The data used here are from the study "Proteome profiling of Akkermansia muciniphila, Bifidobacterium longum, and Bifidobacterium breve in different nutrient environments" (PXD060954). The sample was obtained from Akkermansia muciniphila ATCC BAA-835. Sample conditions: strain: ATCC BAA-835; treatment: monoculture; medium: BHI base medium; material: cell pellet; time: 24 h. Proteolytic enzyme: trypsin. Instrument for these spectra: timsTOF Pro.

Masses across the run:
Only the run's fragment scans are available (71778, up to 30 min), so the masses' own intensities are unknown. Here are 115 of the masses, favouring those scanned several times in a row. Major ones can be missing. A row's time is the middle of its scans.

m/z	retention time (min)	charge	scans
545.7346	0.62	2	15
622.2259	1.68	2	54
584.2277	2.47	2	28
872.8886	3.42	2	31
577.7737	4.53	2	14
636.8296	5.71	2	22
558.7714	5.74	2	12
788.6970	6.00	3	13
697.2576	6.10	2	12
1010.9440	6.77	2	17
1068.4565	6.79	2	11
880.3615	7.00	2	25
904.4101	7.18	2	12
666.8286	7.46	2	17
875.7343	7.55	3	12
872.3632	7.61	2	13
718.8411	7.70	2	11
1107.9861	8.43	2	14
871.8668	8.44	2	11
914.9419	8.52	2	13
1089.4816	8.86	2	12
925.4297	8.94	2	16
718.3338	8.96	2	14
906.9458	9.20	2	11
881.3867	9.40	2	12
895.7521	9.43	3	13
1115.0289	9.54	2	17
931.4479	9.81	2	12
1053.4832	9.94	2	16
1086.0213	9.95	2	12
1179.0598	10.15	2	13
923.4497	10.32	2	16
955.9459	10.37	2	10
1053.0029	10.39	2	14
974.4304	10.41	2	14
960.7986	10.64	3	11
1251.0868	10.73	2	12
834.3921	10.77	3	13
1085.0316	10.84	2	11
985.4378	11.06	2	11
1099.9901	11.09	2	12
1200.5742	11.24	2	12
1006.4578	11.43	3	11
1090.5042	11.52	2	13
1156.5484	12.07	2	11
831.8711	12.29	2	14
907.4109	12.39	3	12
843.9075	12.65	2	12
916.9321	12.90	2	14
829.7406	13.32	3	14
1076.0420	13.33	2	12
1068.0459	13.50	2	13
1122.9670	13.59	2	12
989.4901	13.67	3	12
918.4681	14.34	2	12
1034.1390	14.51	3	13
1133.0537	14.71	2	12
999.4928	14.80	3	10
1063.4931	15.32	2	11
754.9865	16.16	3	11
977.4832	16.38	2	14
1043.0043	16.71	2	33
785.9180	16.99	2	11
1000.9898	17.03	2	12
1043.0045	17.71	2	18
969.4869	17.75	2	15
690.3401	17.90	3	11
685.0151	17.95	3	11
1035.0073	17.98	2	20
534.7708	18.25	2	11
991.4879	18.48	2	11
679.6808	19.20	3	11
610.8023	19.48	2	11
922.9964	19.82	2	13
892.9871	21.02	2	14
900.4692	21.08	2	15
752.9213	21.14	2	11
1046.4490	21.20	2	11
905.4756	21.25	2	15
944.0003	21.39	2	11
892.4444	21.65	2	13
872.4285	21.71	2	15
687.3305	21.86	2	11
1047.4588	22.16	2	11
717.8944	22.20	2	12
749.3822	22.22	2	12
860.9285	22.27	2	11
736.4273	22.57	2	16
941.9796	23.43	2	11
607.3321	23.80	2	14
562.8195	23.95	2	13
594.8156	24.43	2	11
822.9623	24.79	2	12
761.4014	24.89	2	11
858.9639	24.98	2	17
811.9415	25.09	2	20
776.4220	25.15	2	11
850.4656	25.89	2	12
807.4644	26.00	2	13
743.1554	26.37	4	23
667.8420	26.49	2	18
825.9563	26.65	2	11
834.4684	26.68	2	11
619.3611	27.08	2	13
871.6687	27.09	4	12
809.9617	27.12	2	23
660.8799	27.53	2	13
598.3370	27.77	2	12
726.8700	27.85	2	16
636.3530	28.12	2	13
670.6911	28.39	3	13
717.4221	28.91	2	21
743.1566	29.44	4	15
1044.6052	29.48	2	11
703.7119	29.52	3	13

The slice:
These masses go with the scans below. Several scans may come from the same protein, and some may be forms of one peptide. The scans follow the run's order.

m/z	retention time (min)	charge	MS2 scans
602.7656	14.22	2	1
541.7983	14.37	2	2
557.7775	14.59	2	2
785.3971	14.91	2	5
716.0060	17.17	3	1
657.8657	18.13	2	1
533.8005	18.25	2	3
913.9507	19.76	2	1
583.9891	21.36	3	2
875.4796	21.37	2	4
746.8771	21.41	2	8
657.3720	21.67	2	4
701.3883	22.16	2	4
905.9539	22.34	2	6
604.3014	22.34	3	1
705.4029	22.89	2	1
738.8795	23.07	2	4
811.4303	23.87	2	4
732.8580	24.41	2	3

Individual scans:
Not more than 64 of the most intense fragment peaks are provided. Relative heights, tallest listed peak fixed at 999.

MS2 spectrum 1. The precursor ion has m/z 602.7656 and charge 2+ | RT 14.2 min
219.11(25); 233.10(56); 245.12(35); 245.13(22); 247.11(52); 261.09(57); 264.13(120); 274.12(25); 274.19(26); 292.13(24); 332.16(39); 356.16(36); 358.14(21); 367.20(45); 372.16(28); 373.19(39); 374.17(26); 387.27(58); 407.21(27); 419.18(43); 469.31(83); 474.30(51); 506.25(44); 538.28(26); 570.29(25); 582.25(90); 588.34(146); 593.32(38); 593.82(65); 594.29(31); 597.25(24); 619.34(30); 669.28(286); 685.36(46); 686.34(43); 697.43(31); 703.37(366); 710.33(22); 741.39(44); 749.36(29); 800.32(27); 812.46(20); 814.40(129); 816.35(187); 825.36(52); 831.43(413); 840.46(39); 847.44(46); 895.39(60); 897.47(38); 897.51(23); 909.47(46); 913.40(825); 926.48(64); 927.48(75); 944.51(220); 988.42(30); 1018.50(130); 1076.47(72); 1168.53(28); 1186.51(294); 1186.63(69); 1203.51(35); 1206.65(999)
Call: QYPFSYEDR (99%)
Explained peaks:
a2	264.13
b2-H2O	274.12
b2	292.13
b3-NH3	372.16
y3	419.18
y4	582.25
y5	669.28
y6	816.35
y7-H2O	895.39
y7	913.40
y8	1076.47
Apparently also in the isolation window: EMLQDNSLVR/2 at m/z 602.80, with b2 261.09, y3 387.27, y4 474.30, y5 588.34, y6 703.37, y7 831.43, y8 944.51

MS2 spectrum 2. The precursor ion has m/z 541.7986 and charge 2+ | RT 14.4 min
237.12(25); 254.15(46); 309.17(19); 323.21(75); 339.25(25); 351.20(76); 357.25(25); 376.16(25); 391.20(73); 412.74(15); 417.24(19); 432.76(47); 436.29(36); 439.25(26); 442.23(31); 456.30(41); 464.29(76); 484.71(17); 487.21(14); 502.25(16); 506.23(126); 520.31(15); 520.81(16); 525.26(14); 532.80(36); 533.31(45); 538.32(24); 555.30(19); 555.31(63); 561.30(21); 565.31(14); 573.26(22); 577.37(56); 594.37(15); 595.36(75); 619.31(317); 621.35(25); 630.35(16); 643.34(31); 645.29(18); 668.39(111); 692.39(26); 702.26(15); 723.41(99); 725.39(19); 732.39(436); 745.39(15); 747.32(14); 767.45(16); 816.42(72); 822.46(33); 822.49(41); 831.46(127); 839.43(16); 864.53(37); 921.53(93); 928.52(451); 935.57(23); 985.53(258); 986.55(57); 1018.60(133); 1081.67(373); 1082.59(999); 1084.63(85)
Call: PGPVLIDM[+15.9949]PK (99%)
Explained peaks:
GPV internal	254.15
a4	323.21
b4	351.20
IDM[+15.9949] internal	376.16
y3	391.20
a5	436.29
y4-CH4SO	442.23
b5	464.29
y4	506.23
prec-H2O++	532.80
PVLID internal	538.32
y5-CH4SO	555.31
b6	577.37
y5	619.31
y6-CH4SO	668.39
b7	692.39
y6	732.39
y7	831.46
b8	839.43
y9-CH4SO	921.53
y8	928.52
y9	985.53
prec	1082.59

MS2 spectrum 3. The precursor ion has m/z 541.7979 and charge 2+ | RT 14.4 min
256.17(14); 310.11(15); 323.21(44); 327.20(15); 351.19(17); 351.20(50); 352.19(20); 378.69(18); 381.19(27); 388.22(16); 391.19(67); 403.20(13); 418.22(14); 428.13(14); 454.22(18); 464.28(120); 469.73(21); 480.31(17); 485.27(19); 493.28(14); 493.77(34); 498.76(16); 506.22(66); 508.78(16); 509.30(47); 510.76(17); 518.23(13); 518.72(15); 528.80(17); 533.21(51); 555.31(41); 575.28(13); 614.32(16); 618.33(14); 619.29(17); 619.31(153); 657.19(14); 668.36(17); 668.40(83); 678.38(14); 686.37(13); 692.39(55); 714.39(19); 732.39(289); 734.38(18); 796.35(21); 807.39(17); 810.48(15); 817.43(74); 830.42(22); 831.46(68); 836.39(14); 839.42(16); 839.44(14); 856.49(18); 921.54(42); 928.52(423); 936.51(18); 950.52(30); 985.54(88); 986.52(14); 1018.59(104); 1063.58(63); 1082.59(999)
Same precursor as scan 2 and at about the same time. Shared peaks include scan 2's b8, y3, y4, y5, y6, y7, y8 and y9.
Call: PGPVLIDM[+15.9949]PK (98%)
Explained peaks:
a4	323.21
b4	351.20
y3	391.19
b5	464.28
y9++	493.28
y4	506.22
y5-CH4SO	555.31
y5	619.31
y6-CH4SO	668.40
b7	692.39
y6-H2O	714.39
y6	732.39
y7	831.46
b8	839.44
y9-CH4SO	921.54
y8	928.52
y9	985.54
prec	1082.59

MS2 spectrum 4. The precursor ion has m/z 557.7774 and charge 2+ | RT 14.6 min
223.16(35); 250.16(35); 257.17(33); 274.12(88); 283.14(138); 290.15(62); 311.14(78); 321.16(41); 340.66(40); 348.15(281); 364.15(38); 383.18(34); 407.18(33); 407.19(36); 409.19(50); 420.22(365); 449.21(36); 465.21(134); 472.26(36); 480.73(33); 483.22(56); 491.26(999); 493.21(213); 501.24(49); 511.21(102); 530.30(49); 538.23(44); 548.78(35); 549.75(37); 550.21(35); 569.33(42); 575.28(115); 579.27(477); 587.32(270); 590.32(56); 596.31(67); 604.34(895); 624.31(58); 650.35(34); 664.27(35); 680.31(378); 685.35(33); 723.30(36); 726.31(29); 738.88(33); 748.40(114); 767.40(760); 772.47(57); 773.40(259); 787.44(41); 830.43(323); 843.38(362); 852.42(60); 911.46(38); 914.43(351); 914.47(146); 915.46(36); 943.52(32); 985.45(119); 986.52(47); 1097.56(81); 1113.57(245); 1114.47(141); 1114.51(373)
Call: EAFYIASTGR (99%)
Explained peaks:
FY-CO internal	283.14
FY internal	311.14
b3	348.15
y4	420.22
a4	483.22
y5	491.26
b4-H2O	493.21
b4	511.21
y6-NH3	587.32
a5	596.31
y6	604.34
b5	624.31
y7	767.40
y8	914.47

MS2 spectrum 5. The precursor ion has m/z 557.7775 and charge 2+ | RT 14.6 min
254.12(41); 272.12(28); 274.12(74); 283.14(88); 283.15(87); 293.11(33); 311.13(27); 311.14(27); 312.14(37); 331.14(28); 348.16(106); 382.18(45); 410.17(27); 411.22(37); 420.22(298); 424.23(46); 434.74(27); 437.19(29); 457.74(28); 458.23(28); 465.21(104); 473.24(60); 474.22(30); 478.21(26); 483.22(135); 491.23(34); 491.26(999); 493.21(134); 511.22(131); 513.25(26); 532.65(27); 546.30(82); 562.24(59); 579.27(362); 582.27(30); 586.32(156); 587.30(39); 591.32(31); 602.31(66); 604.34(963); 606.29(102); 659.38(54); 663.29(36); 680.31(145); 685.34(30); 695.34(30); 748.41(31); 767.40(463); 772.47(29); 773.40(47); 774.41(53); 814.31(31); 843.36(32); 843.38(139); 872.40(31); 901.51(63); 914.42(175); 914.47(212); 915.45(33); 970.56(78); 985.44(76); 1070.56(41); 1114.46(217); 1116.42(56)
Same precursor as scan 4 and at about the same time. The peaks in common include scan 4's b3, b4, y4, y5, y6, y7 and y8.
Call: EAFYIASTGR (99%)
Explained peaks:
FY-CO internal	283.14
FY internal	311.14
b3	348.16
AFY internal	382.18
y4	420.22
y8++	457.74
y5-H2O	473.24
y5-NH3	474.22
a4	483.22
y5	491.26
b4-H2O	493.21
b4	511.22
y6-H2O	586.32
y6	604.34
b5-H2O	606.29
b6	695.34
y7	767.40
y8	914.47

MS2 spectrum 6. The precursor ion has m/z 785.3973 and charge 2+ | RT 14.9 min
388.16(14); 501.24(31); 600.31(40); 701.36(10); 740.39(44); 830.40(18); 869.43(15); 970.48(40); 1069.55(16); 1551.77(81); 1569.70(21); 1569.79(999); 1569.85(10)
Call: HSYLVTEPEELPR (90%)
Explained peaks:
b3	388.16
b4	501.24
b5	600.31
b6	701.36
y6	740.39
b7	830.40
y7	869.43
y8	970.48
y9	1069.55
prec	1569.79

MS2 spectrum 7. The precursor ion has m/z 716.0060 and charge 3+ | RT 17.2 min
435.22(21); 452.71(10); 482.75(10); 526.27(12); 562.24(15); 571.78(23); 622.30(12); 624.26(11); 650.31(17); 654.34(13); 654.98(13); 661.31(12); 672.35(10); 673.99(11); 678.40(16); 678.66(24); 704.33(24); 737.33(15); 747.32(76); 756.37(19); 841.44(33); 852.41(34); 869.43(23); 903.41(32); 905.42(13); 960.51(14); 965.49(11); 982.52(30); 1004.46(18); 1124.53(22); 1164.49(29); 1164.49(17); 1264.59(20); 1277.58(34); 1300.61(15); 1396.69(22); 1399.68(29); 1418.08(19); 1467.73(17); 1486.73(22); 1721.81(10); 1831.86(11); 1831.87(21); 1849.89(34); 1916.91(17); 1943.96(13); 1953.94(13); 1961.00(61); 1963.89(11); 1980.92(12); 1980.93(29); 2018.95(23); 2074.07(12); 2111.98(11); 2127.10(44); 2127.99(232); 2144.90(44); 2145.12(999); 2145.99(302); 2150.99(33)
Call: QTADKDPIIC[+57.0215]TGVGQHQMF (99%)
Explained peaks:
b8++	435.22
b9-H2O++	482.75
b5-H2O	526.27
y4	562.24
b10++	571.78
b11++	622.30
y6	747.32
a8	841.44
b8-NH3	852.41
b8	869.43
y8	903.41
b9-NH3	965.49
b9	982.52
y9	1004.46
b10-H2O	1124.53
y10	1164.49
y11	1277.58
b12	1300.61
b13	1399.68
b16	1721.81
b17-H2O	1831.87
b17	1849.89
y17	1916.91
b18-NH3	1963.89
b18	1980.92
prec	2145.99

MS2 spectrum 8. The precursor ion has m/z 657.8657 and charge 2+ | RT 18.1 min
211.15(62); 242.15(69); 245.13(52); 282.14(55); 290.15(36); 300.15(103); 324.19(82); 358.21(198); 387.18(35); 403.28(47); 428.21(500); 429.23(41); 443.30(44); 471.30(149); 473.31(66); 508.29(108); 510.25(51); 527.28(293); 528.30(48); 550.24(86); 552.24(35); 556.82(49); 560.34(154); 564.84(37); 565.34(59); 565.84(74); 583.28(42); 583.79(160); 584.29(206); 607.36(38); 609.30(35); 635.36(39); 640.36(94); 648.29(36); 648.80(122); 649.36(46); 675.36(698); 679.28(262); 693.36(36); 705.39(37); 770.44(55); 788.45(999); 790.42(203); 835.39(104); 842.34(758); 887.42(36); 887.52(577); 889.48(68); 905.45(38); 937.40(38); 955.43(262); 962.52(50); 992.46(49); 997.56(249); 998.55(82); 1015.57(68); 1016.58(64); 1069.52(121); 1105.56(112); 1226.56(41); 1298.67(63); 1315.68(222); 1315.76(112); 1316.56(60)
Call: DALQVLN[+0.9840]SALAAK (99%)
Explained peaks:
LQ internal	242.15
b3-H2O	282.14
b3	300.15
b4	428.21
y5	473.31
y10++	508.29
b5-NH3	510.25
b5	527.28
y6	560.34
y11++	564.84
b6	640.36
prec-NH3++	649.36
y7	675.36
y8-H2O	770.44
y8	788.45
y9	887.52
y10-H2O	997.56
y10-NH3	998.55
y10	1015.57

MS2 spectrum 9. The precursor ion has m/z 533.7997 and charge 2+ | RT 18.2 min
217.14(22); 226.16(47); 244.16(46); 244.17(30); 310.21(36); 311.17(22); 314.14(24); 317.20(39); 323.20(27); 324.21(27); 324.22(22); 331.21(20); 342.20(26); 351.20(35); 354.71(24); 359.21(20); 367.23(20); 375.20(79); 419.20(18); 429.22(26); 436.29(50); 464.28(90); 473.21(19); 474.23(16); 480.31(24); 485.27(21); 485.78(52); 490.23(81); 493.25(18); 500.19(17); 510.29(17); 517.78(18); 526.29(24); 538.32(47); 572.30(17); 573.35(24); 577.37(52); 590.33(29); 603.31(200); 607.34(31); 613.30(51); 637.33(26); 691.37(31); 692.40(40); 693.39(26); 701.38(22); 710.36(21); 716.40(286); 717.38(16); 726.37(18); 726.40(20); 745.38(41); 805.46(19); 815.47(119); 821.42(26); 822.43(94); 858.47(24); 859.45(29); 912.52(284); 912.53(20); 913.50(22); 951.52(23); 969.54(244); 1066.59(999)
Compared with scan 3, the neutral mass is about 16.00 Da lighter. Shared peaks include that scan's b4, b5 and b7. Shifted by that mass: that scan's y3 to 375.20, y4 to 490.23, y5 to 603.31, y6 to 716.40, y7 to 815.47.
Call: PGPVLIDMPK (99%)
Explained peaks:
y2	244.17
PVL internal	310.21
LID internal	342.20
b4	351.20
GPVL internal	367.23
y3	375.20
a5	436.29
b5	464.28
y4-NH3	473.21
y9++	485.27
y4	490.23
PVLID internal	538.32
b6	577.37
y5	603.31
b7	692.40
y6	716.40
y7	815.47
y8	912.52
y9-H2O	951.52
y9	969.54
prec	1066.59

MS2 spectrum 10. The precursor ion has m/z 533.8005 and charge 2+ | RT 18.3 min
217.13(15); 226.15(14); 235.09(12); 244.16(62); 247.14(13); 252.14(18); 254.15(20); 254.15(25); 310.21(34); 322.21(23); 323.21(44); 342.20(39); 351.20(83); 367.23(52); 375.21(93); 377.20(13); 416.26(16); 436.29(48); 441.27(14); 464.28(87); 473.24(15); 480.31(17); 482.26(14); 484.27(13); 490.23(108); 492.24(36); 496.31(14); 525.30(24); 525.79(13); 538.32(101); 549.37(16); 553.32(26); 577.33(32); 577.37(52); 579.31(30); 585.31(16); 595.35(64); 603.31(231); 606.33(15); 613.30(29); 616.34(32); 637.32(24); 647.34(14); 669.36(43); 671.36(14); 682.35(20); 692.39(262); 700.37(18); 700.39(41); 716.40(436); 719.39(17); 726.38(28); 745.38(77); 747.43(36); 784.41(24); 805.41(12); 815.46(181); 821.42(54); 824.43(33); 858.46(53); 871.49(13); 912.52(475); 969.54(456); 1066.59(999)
Same precursor as scan 9 and at about the same time. Recurring here: scan 9's y2, y3, y4, y5, y6, y7, y8 and y9.
Call: PGPVLIDMPK (99%)
Explained peaks:
y2-H2O	226.15
y2	244.16
GPV internal	254.15
PVL internal	310.21
a4	323.21
LID internal	342.20
b4	351.20
GPVL internal	367.23
y3	375.21
a5	436.29
VLID internal	441.27
b5	464.28
LIDM internal	473.24
y4	490.23
PVLID internal	538.32
a6	549.37
b6	577.37
y5-H2O	585.31
y5	603.31
PVLIDM internal	669.36
b7	692.39
y6	716.40
b8-H2O	805.41
y7	815.46
y8	912.52
y9	969.54
prec	1066.59

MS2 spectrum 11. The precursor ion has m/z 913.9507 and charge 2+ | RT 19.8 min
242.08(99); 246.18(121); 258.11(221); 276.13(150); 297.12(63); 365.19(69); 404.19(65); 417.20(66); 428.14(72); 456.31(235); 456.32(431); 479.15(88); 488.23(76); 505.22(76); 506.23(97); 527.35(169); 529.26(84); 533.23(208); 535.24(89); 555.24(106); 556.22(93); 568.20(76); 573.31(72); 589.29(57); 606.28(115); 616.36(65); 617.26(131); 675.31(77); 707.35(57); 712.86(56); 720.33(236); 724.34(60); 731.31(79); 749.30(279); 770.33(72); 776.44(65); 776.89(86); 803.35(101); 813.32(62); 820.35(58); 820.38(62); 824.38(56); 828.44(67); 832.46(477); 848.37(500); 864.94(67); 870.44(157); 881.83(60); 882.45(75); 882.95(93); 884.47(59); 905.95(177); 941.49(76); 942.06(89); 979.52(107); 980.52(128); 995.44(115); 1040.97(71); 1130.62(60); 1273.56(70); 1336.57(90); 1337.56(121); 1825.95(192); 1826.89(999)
Call: GAFQETDVFGM[+15.9949]TAPIVK (99%)
Explained peaks:
y2	246.18
b3	276.13
b4	404.19
y4	456.32
y5	527.35
b5	533.23
b6-NH3	617.26
b7-H2O	731.31
b7	749.30
a8	820.38
y8	832.46
b8	848.37
y9	979.52
y9 M+1	980.52
b9	995.44
prec	1826.89

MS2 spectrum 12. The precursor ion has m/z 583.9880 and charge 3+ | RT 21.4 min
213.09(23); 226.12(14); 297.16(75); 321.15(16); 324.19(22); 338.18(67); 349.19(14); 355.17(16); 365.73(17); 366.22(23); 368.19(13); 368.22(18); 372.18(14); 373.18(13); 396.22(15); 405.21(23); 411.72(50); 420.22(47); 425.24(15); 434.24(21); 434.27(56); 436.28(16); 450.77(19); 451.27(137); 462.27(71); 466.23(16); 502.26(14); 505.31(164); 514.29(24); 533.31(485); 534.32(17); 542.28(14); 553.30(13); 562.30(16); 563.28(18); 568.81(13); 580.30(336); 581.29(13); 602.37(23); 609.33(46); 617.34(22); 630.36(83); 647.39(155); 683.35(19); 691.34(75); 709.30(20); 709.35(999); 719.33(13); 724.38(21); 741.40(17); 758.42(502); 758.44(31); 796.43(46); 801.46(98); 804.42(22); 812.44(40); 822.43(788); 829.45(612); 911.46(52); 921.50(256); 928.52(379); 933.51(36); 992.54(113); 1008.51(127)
Call: KGYIAPQAVIEELYR (99%)
Explained peaks:
PQ internal	226.12
APQ internal	297.16
y2	338.18
b3	349.19
APQA internal	368.19
PQAV internal	396.22
GYIA internal	405.21
y6++	411.72
y3-NH3	434.24
a4	434.27
y3	451.27
b4	462.27
a5	505.31
b5	533.31
y4-NH3	563.28
y4	580.30
a6	602.37
y10++	609.33
b6	630.36
y5-H2O	691.34
y5	709.35
b7	758.42
a8	801.46
y6-H2O	804.42
b8-NH3	812.44
y6	822.43
b8	829.45
y7	921.50
b9	928.52
y8	992.54

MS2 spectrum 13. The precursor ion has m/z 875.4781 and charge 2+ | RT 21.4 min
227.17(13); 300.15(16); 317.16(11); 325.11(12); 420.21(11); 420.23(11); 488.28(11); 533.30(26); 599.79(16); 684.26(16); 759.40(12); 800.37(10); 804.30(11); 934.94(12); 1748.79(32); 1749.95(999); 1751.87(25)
Call: KGYIAPQAVIEELYR (60%); else other (40%)
Explained peaks:
b5	533.30
prec	1749.95

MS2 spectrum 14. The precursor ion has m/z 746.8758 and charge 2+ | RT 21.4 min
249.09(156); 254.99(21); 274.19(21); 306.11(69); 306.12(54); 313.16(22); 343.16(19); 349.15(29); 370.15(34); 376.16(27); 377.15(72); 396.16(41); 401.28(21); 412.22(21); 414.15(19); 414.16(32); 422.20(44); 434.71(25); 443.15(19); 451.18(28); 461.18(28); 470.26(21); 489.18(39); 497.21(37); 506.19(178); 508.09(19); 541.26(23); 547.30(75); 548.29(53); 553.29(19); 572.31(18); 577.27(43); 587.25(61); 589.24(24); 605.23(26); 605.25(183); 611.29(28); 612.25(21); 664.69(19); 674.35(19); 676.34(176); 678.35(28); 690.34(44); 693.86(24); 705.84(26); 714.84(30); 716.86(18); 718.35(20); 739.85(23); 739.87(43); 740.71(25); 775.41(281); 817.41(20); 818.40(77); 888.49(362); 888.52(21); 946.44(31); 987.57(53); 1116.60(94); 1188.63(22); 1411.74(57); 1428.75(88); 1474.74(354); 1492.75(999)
Call: M[+15.9949]TGAEVLVEC[+57.0215]LVR (99%)
Explained peaks:
b2	249.09
y2	274.19
b3	306.12
a4	349.15
b4	377.15
b5	506.19
b6-CH4SO	541.26
y4	547.30
a6	577.27
b6-H2O	587.25
b6	605.25
y5	676.34
a7	690.34
b7	718.35
y6	775.41
b8	817.41
y7	888.49
b9	946.44
y8	987.57
y9	1116.60
prec	1492.75

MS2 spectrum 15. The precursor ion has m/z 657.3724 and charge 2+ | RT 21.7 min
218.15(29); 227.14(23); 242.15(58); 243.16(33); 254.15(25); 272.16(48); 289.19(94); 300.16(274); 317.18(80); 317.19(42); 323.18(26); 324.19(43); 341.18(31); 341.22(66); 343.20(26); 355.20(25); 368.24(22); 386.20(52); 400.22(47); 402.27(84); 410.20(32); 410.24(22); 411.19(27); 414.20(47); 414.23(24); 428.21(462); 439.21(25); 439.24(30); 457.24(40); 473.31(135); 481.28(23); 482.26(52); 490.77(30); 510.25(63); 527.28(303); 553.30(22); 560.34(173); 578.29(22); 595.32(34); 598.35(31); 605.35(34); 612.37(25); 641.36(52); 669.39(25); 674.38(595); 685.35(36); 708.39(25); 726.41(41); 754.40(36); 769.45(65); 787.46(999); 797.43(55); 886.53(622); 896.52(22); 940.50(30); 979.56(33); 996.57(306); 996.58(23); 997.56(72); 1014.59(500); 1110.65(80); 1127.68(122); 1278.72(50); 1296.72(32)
Compared with scan 8, this peptide measures about 0.99 Da lighter. Recurring here: scan 8's b3, b4, b5, y5 and y6. Moved by the same mass: that scan's y7 to 674.38, y8 to 787.46, y9 to 886.53, y10 to 1014.59.
Call: DALQVLNSALAAK (99%)
Explained peaks:
y2	218.15
LQ internal	242.15
a3	272.16
y3	289.19
b3	300.16
LQV internal	341.22
SALA internal	343.20
LNSA internal	386.20
a4	400.22
y4	402.27
b4-H2O	410.20
b4-NH3	411.19
VLNS internal	414.23
b4	428.21
y5	473.31
b5-NH3	510.25
b5	527.28
y6	560.34
y7	674.38
b7	754.40
y8-H2O	769.45
y8	787.46
y9	886.53
y10-H2O	996.58
y10-NH3	997.56
y10	1014.59
y11-NH3	1110.65
y11	1127.68

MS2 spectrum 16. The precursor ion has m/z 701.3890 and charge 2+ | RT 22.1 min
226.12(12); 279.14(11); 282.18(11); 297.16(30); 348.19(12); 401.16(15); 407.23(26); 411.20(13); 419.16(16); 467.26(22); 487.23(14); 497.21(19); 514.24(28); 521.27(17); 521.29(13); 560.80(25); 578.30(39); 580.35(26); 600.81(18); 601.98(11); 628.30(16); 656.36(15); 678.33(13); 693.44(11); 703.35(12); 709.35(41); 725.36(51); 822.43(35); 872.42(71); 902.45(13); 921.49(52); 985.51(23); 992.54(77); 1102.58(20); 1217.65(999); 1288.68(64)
Relative to scan 12, this peptide measures about 348.18 Da lighter. Shared peaks include scan 12's y5, y6, y7 and y8. Shifted by that mass: that scan's b6 to 282.18 (b3 here), b9 to 580.35 (b6 here).
Call: IAPQAVIEELYR (99%)
Explained peaks:
PQ internal	226.12
b3	282.18
APQ internal	297.16
y9++	560.80
b6	580.35
y10-NH3++	600.81
b7	693.44
y5	709.35
y6	822.43
y7	921.49
y8	992.54
y9-H2O	1102.58
y10	1217.65
y11	1288.68

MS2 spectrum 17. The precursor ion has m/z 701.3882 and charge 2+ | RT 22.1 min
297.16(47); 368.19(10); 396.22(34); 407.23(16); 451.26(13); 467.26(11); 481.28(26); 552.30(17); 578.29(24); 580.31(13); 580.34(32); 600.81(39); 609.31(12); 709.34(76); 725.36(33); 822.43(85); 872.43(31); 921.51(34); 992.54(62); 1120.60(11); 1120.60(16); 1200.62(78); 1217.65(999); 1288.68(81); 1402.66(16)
Same precursor as scan 16 and at about the same time. The peaks in common include that scan's b6, y5, y6, y7, y8, y10 and y11.
Call: IAPQAVIEELYR (99%)
Explained peaks:
APQA internal	368.19
PQAV internal	396.22
y3	451.26
b5	481.28
y4	580.31
b6	580.34
y10-NH3++	600.81
y5	709.34
y6	822.43
y7	921.51
y8	992.54
y9	1120.60
y10-NH3	1200.62
y10	1217.65
y11	1288.68

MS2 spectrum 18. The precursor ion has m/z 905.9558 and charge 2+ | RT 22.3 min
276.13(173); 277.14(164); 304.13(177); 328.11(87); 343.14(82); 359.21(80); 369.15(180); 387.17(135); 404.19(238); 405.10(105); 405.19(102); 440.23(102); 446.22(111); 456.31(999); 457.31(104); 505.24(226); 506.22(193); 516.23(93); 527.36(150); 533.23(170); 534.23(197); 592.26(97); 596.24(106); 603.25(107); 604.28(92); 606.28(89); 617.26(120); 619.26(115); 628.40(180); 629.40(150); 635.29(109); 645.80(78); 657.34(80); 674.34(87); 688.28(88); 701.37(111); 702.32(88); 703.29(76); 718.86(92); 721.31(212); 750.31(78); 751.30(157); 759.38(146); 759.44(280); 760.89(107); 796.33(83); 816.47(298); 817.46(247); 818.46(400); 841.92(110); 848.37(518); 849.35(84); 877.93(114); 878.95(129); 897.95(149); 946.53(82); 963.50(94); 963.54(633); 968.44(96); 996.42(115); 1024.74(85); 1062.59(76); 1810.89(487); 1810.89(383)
Compared with scan 11, this peptide measures about 15.99 Da lighter. Shared peaks include scan 11's b3, b4, b5, b8 and y4. Moved by the same mass: scan 11's y8 to 816.47, y9 to 963.54.
Call: GAFQETDVFGMTAPIVK (99%)
Explained peaks:
b3	276.13
b4-NH3	387.17
b4	404.19
y4	456.31
FQET internal	506.22
y5	527.36
b5	533.23
b6-NH3	617.26
y6	628.40
y14-H2O++	759.38
y7	759.44
y8	816.47
y15++	841.92
b8	848.37
y9	963.54
y10	1062.59
prec	1810.89

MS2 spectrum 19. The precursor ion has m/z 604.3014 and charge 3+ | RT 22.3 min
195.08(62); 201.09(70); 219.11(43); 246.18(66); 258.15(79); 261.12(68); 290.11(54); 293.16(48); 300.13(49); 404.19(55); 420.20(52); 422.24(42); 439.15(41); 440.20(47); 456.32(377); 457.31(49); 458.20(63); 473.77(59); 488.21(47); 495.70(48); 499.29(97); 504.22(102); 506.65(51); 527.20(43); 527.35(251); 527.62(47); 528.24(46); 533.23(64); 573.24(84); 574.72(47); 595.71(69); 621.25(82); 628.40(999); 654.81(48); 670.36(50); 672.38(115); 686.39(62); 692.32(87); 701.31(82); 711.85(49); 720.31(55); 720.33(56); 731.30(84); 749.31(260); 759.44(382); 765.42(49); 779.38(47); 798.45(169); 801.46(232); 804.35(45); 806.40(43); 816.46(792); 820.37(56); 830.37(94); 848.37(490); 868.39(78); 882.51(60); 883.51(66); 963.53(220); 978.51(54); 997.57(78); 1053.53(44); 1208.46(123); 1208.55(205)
The same neutral mass as scan 18, in a different charge state and at about the same time. Shared peaks include scan 18's b5, b8, y4, y5, y6, y7, y8 and y9.
Call: GAFQETDVFGMTAPIVK (90%)
Explained peaks:
AF internal	219.11
y2	246.18
b4	404.19
y4	456.32
y5	527.35
b5	533.23
y6	628.40
b7-H2O	731.30
b7	749.31
y7	759.44
y8-H2O	798.45
y8	816.46
b8-H2O	830.37
b8	848.37
y9	963.53

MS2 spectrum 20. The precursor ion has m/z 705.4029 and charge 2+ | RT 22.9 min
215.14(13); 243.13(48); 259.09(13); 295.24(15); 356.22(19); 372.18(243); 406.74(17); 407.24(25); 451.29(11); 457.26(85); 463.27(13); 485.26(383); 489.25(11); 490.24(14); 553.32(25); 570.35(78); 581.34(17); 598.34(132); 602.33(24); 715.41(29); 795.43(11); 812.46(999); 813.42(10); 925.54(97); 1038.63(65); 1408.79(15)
Call: LEELIPLIENAR (99%)
Explained peaks:
a2	215.14
b2	243.13
EE internal	259.09
ELI internal	356.22
b3	372.18
y7++	406.74
a4	457.26
b4	485.26
y4	489.25
a5	570.35
b5	598.34
y5	602.33
y6	715.41
y7-NH3	795.43
y7	812.46
y8	925.54
y9	1038.63

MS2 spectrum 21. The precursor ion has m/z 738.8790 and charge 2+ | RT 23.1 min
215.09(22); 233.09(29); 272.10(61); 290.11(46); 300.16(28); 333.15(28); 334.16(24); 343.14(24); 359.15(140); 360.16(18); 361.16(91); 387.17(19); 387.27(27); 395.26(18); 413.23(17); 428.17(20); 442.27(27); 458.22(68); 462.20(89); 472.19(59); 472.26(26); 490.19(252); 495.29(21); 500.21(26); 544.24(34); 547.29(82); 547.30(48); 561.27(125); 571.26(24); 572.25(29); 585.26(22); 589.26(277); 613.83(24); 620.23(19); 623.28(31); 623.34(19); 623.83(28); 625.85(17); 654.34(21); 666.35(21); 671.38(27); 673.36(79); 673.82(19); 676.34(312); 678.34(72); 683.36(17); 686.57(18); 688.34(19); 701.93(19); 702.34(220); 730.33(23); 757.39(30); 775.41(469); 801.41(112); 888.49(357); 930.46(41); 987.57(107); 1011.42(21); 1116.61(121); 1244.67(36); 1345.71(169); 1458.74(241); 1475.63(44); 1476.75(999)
Compared with scan 14, this peptide measures about 15.99 Da lighter. Recurring here: that scan's y4, y5, y6, y7, y8 and y9. Moved by the same mass: scan 14's b2 to 233.09, b3 to 290.11, b4 to 361.16, b5 to 490.19, b6 to 589.26.
Call: MTGAEVLVEC[+57.0215]LVR (99%)
Explained peaks:
b2-H2O	215.09
b2	233.09
b3-H2O	272.10
b3	290.11
AEV internal	300.16
b4	361.16
y3	387.27
a5	462.20
b5-H2O	472.19
b5	490.19
y4	547.30
a6	561.27
b6-H2O	571.26
b6	589.26
y11-H2O++	613.83
y12++	673.36
y5	676.34
b7	702.34
y6-H2O	757.39
y6	775.41
b8	801.41
y7	888.49
b9	930.46
y8	987.57
y9	1116.61
y11	1244.67
y12	1345.71
prec	1476.75

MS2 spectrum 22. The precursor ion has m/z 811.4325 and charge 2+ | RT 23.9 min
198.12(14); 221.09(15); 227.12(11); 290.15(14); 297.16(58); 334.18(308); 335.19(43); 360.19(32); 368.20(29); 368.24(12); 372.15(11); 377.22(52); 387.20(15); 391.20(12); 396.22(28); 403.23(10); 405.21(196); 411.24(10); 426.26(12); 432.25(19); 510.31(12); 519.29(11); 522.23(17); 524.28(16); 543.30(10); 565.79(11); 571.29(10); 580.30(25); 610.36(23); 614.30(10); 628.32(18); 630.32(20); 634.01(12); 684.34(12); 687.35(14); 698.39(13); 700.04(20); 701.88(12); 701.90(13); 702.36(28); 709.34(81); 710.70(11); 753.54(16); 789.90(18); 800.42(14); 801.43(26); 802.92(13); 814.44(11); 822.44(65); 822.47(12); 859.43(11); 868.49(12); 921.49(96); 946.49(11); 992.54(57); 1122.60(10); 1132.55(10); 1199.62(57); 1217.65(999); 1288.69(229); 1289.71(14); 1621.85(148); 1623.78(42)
Against scan 12, the neutral mass is about 128.09 Da lighter. The peaks in common include that scan's y4, y5, y6, y7 and y8. Moved by the same mass: scan 12's b3 to 221.09 (b2 here), b4 to 334.18 (b3 here), b5 to 405.21 (b4 here), b7 to 630.32 (b6 here), b9 to 800.42 (b8 here).
Call: GYIAPQAVIEELYR (99%)
Explained peaks:
b2	221.09
APQ internal	297.16
b3	334.18
a4	377.22
b4-H2O	387.20
PQAV internal	396.22
b4	405.21
y4	580.30
b6	630.32
b7-NH3	684.34
y5	709.34
b8	800.42
prec-NH3++	802.92
y6	822.44
y7	921.49
y8	992.54
y10-H2O	1199.62
y10	1217.65
y11	1288.69
prec	1621.85

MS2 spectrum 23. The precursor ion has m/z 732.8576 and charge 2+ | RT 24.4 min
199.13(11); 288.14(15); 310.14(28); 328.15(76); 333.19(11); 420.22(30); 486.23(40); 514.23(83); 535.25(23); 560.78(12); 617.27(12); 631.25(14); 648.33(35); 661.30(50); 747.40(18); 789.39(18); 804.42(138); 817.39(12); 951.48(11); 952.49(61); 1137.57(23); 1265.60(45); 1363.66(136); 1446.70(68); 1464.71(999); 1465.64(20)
Call: TPEWFGVIDSWK (99%)
Explained peaks:
b3-H2O	310.14
b3	328.15
y2	333.19
y3	420.22
a4	486.23
b4	514.23
y4	535.25
y9-NH3++	560.78
PEWFG internal	617.27
y5	648.33
b5	661.30
y6	747.40
a7	789.39
y7	804.42
b7	817.39
y8	951.48
y9	1137.57
y11	1363.66
prec	1464.71

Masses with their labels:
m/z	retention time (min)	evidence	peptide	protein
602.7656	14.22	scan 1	QYPFSYEDR	Acetolactate synthase (B2UM25)
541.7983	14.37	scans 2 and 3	PGPVLIDM[+15.9949]PK	Acetolactate synthase (B2UM25)
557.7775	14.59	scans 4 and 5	EAFYIASTGR	Acetolactate synthase (B2UM25)
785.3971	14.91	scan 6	HSYLVTEPEELPR	Acetolactate synthase (B2UM25)
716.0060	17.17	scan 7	QTADKDPIIC[+57.0215]TGVGQHQMF	Acetolactate synthase (B2UM25)
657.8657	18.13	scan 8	DALQVLN[+0.9840]SALAAK	Acetolactate synthase (B2UM25)
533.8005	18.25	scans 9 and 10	PGPVLIDMPK	Acetolactate synthase (B2UM25)
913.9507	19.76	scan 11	GAFQETDVFGM[+15.9949]TAPIVK	Acetolactate synthase (B2UM25)
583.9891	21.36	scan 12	KGYIAPQAVIEELYR	Acetolactate synthase (B2UM25)
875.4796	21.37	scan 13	KGYIAPQAVIEELYR (uncertain)	Acetolactate synthase (B2UM25), if the peptide is right
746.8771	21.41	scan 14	M[+15.9949]TGAEVLVEC[+57.0215]LVR	Acetolactate synthase (B2UM25)
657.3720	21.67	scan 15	DALQVLNSALAAK	Acetolactate synthase (B2UM25)
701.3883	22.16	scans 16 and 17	IAPQAVIEELYR	Acetolactate synthase (B2UM25)
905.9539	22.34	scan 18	GAFQETDVFGMTAPIVK	Acetolactate synthase (B2UM25)
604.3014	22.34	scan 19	GAFQETDVFGMTAPIVK	Acetolactate synthase (B2UM25)
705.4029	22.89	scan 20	LEELIPLIENAR	Acetolactate synthase (B2UM25)
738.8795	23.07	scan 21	MTGAEVLVEC[+57.0215]LVR	Acetolactate synthase (B2UM25)
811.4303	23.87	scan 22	GYIAPQAVIEELYR	Acetolactate synthase (B2UM25)
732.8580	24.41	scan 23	TPEWFGVIDSWK	Acetolactate synthase (B2UM25)

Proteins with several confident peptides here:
- Scans 1, 2, 3, 4, 5, 6, 7, 8, 9, 10, 11, 12, 14, 15, 16, 17, 18, 19, 20, 21, 22 and 23: 13 peptides of Acetolactate synthase (Amuc_1650, B2UM25). These scans cover residues 16-28, 123-152, 156-175, 206-217, 336-348, 360-371 and 373-415 of its 617 residues. Scan 13 may belong here too.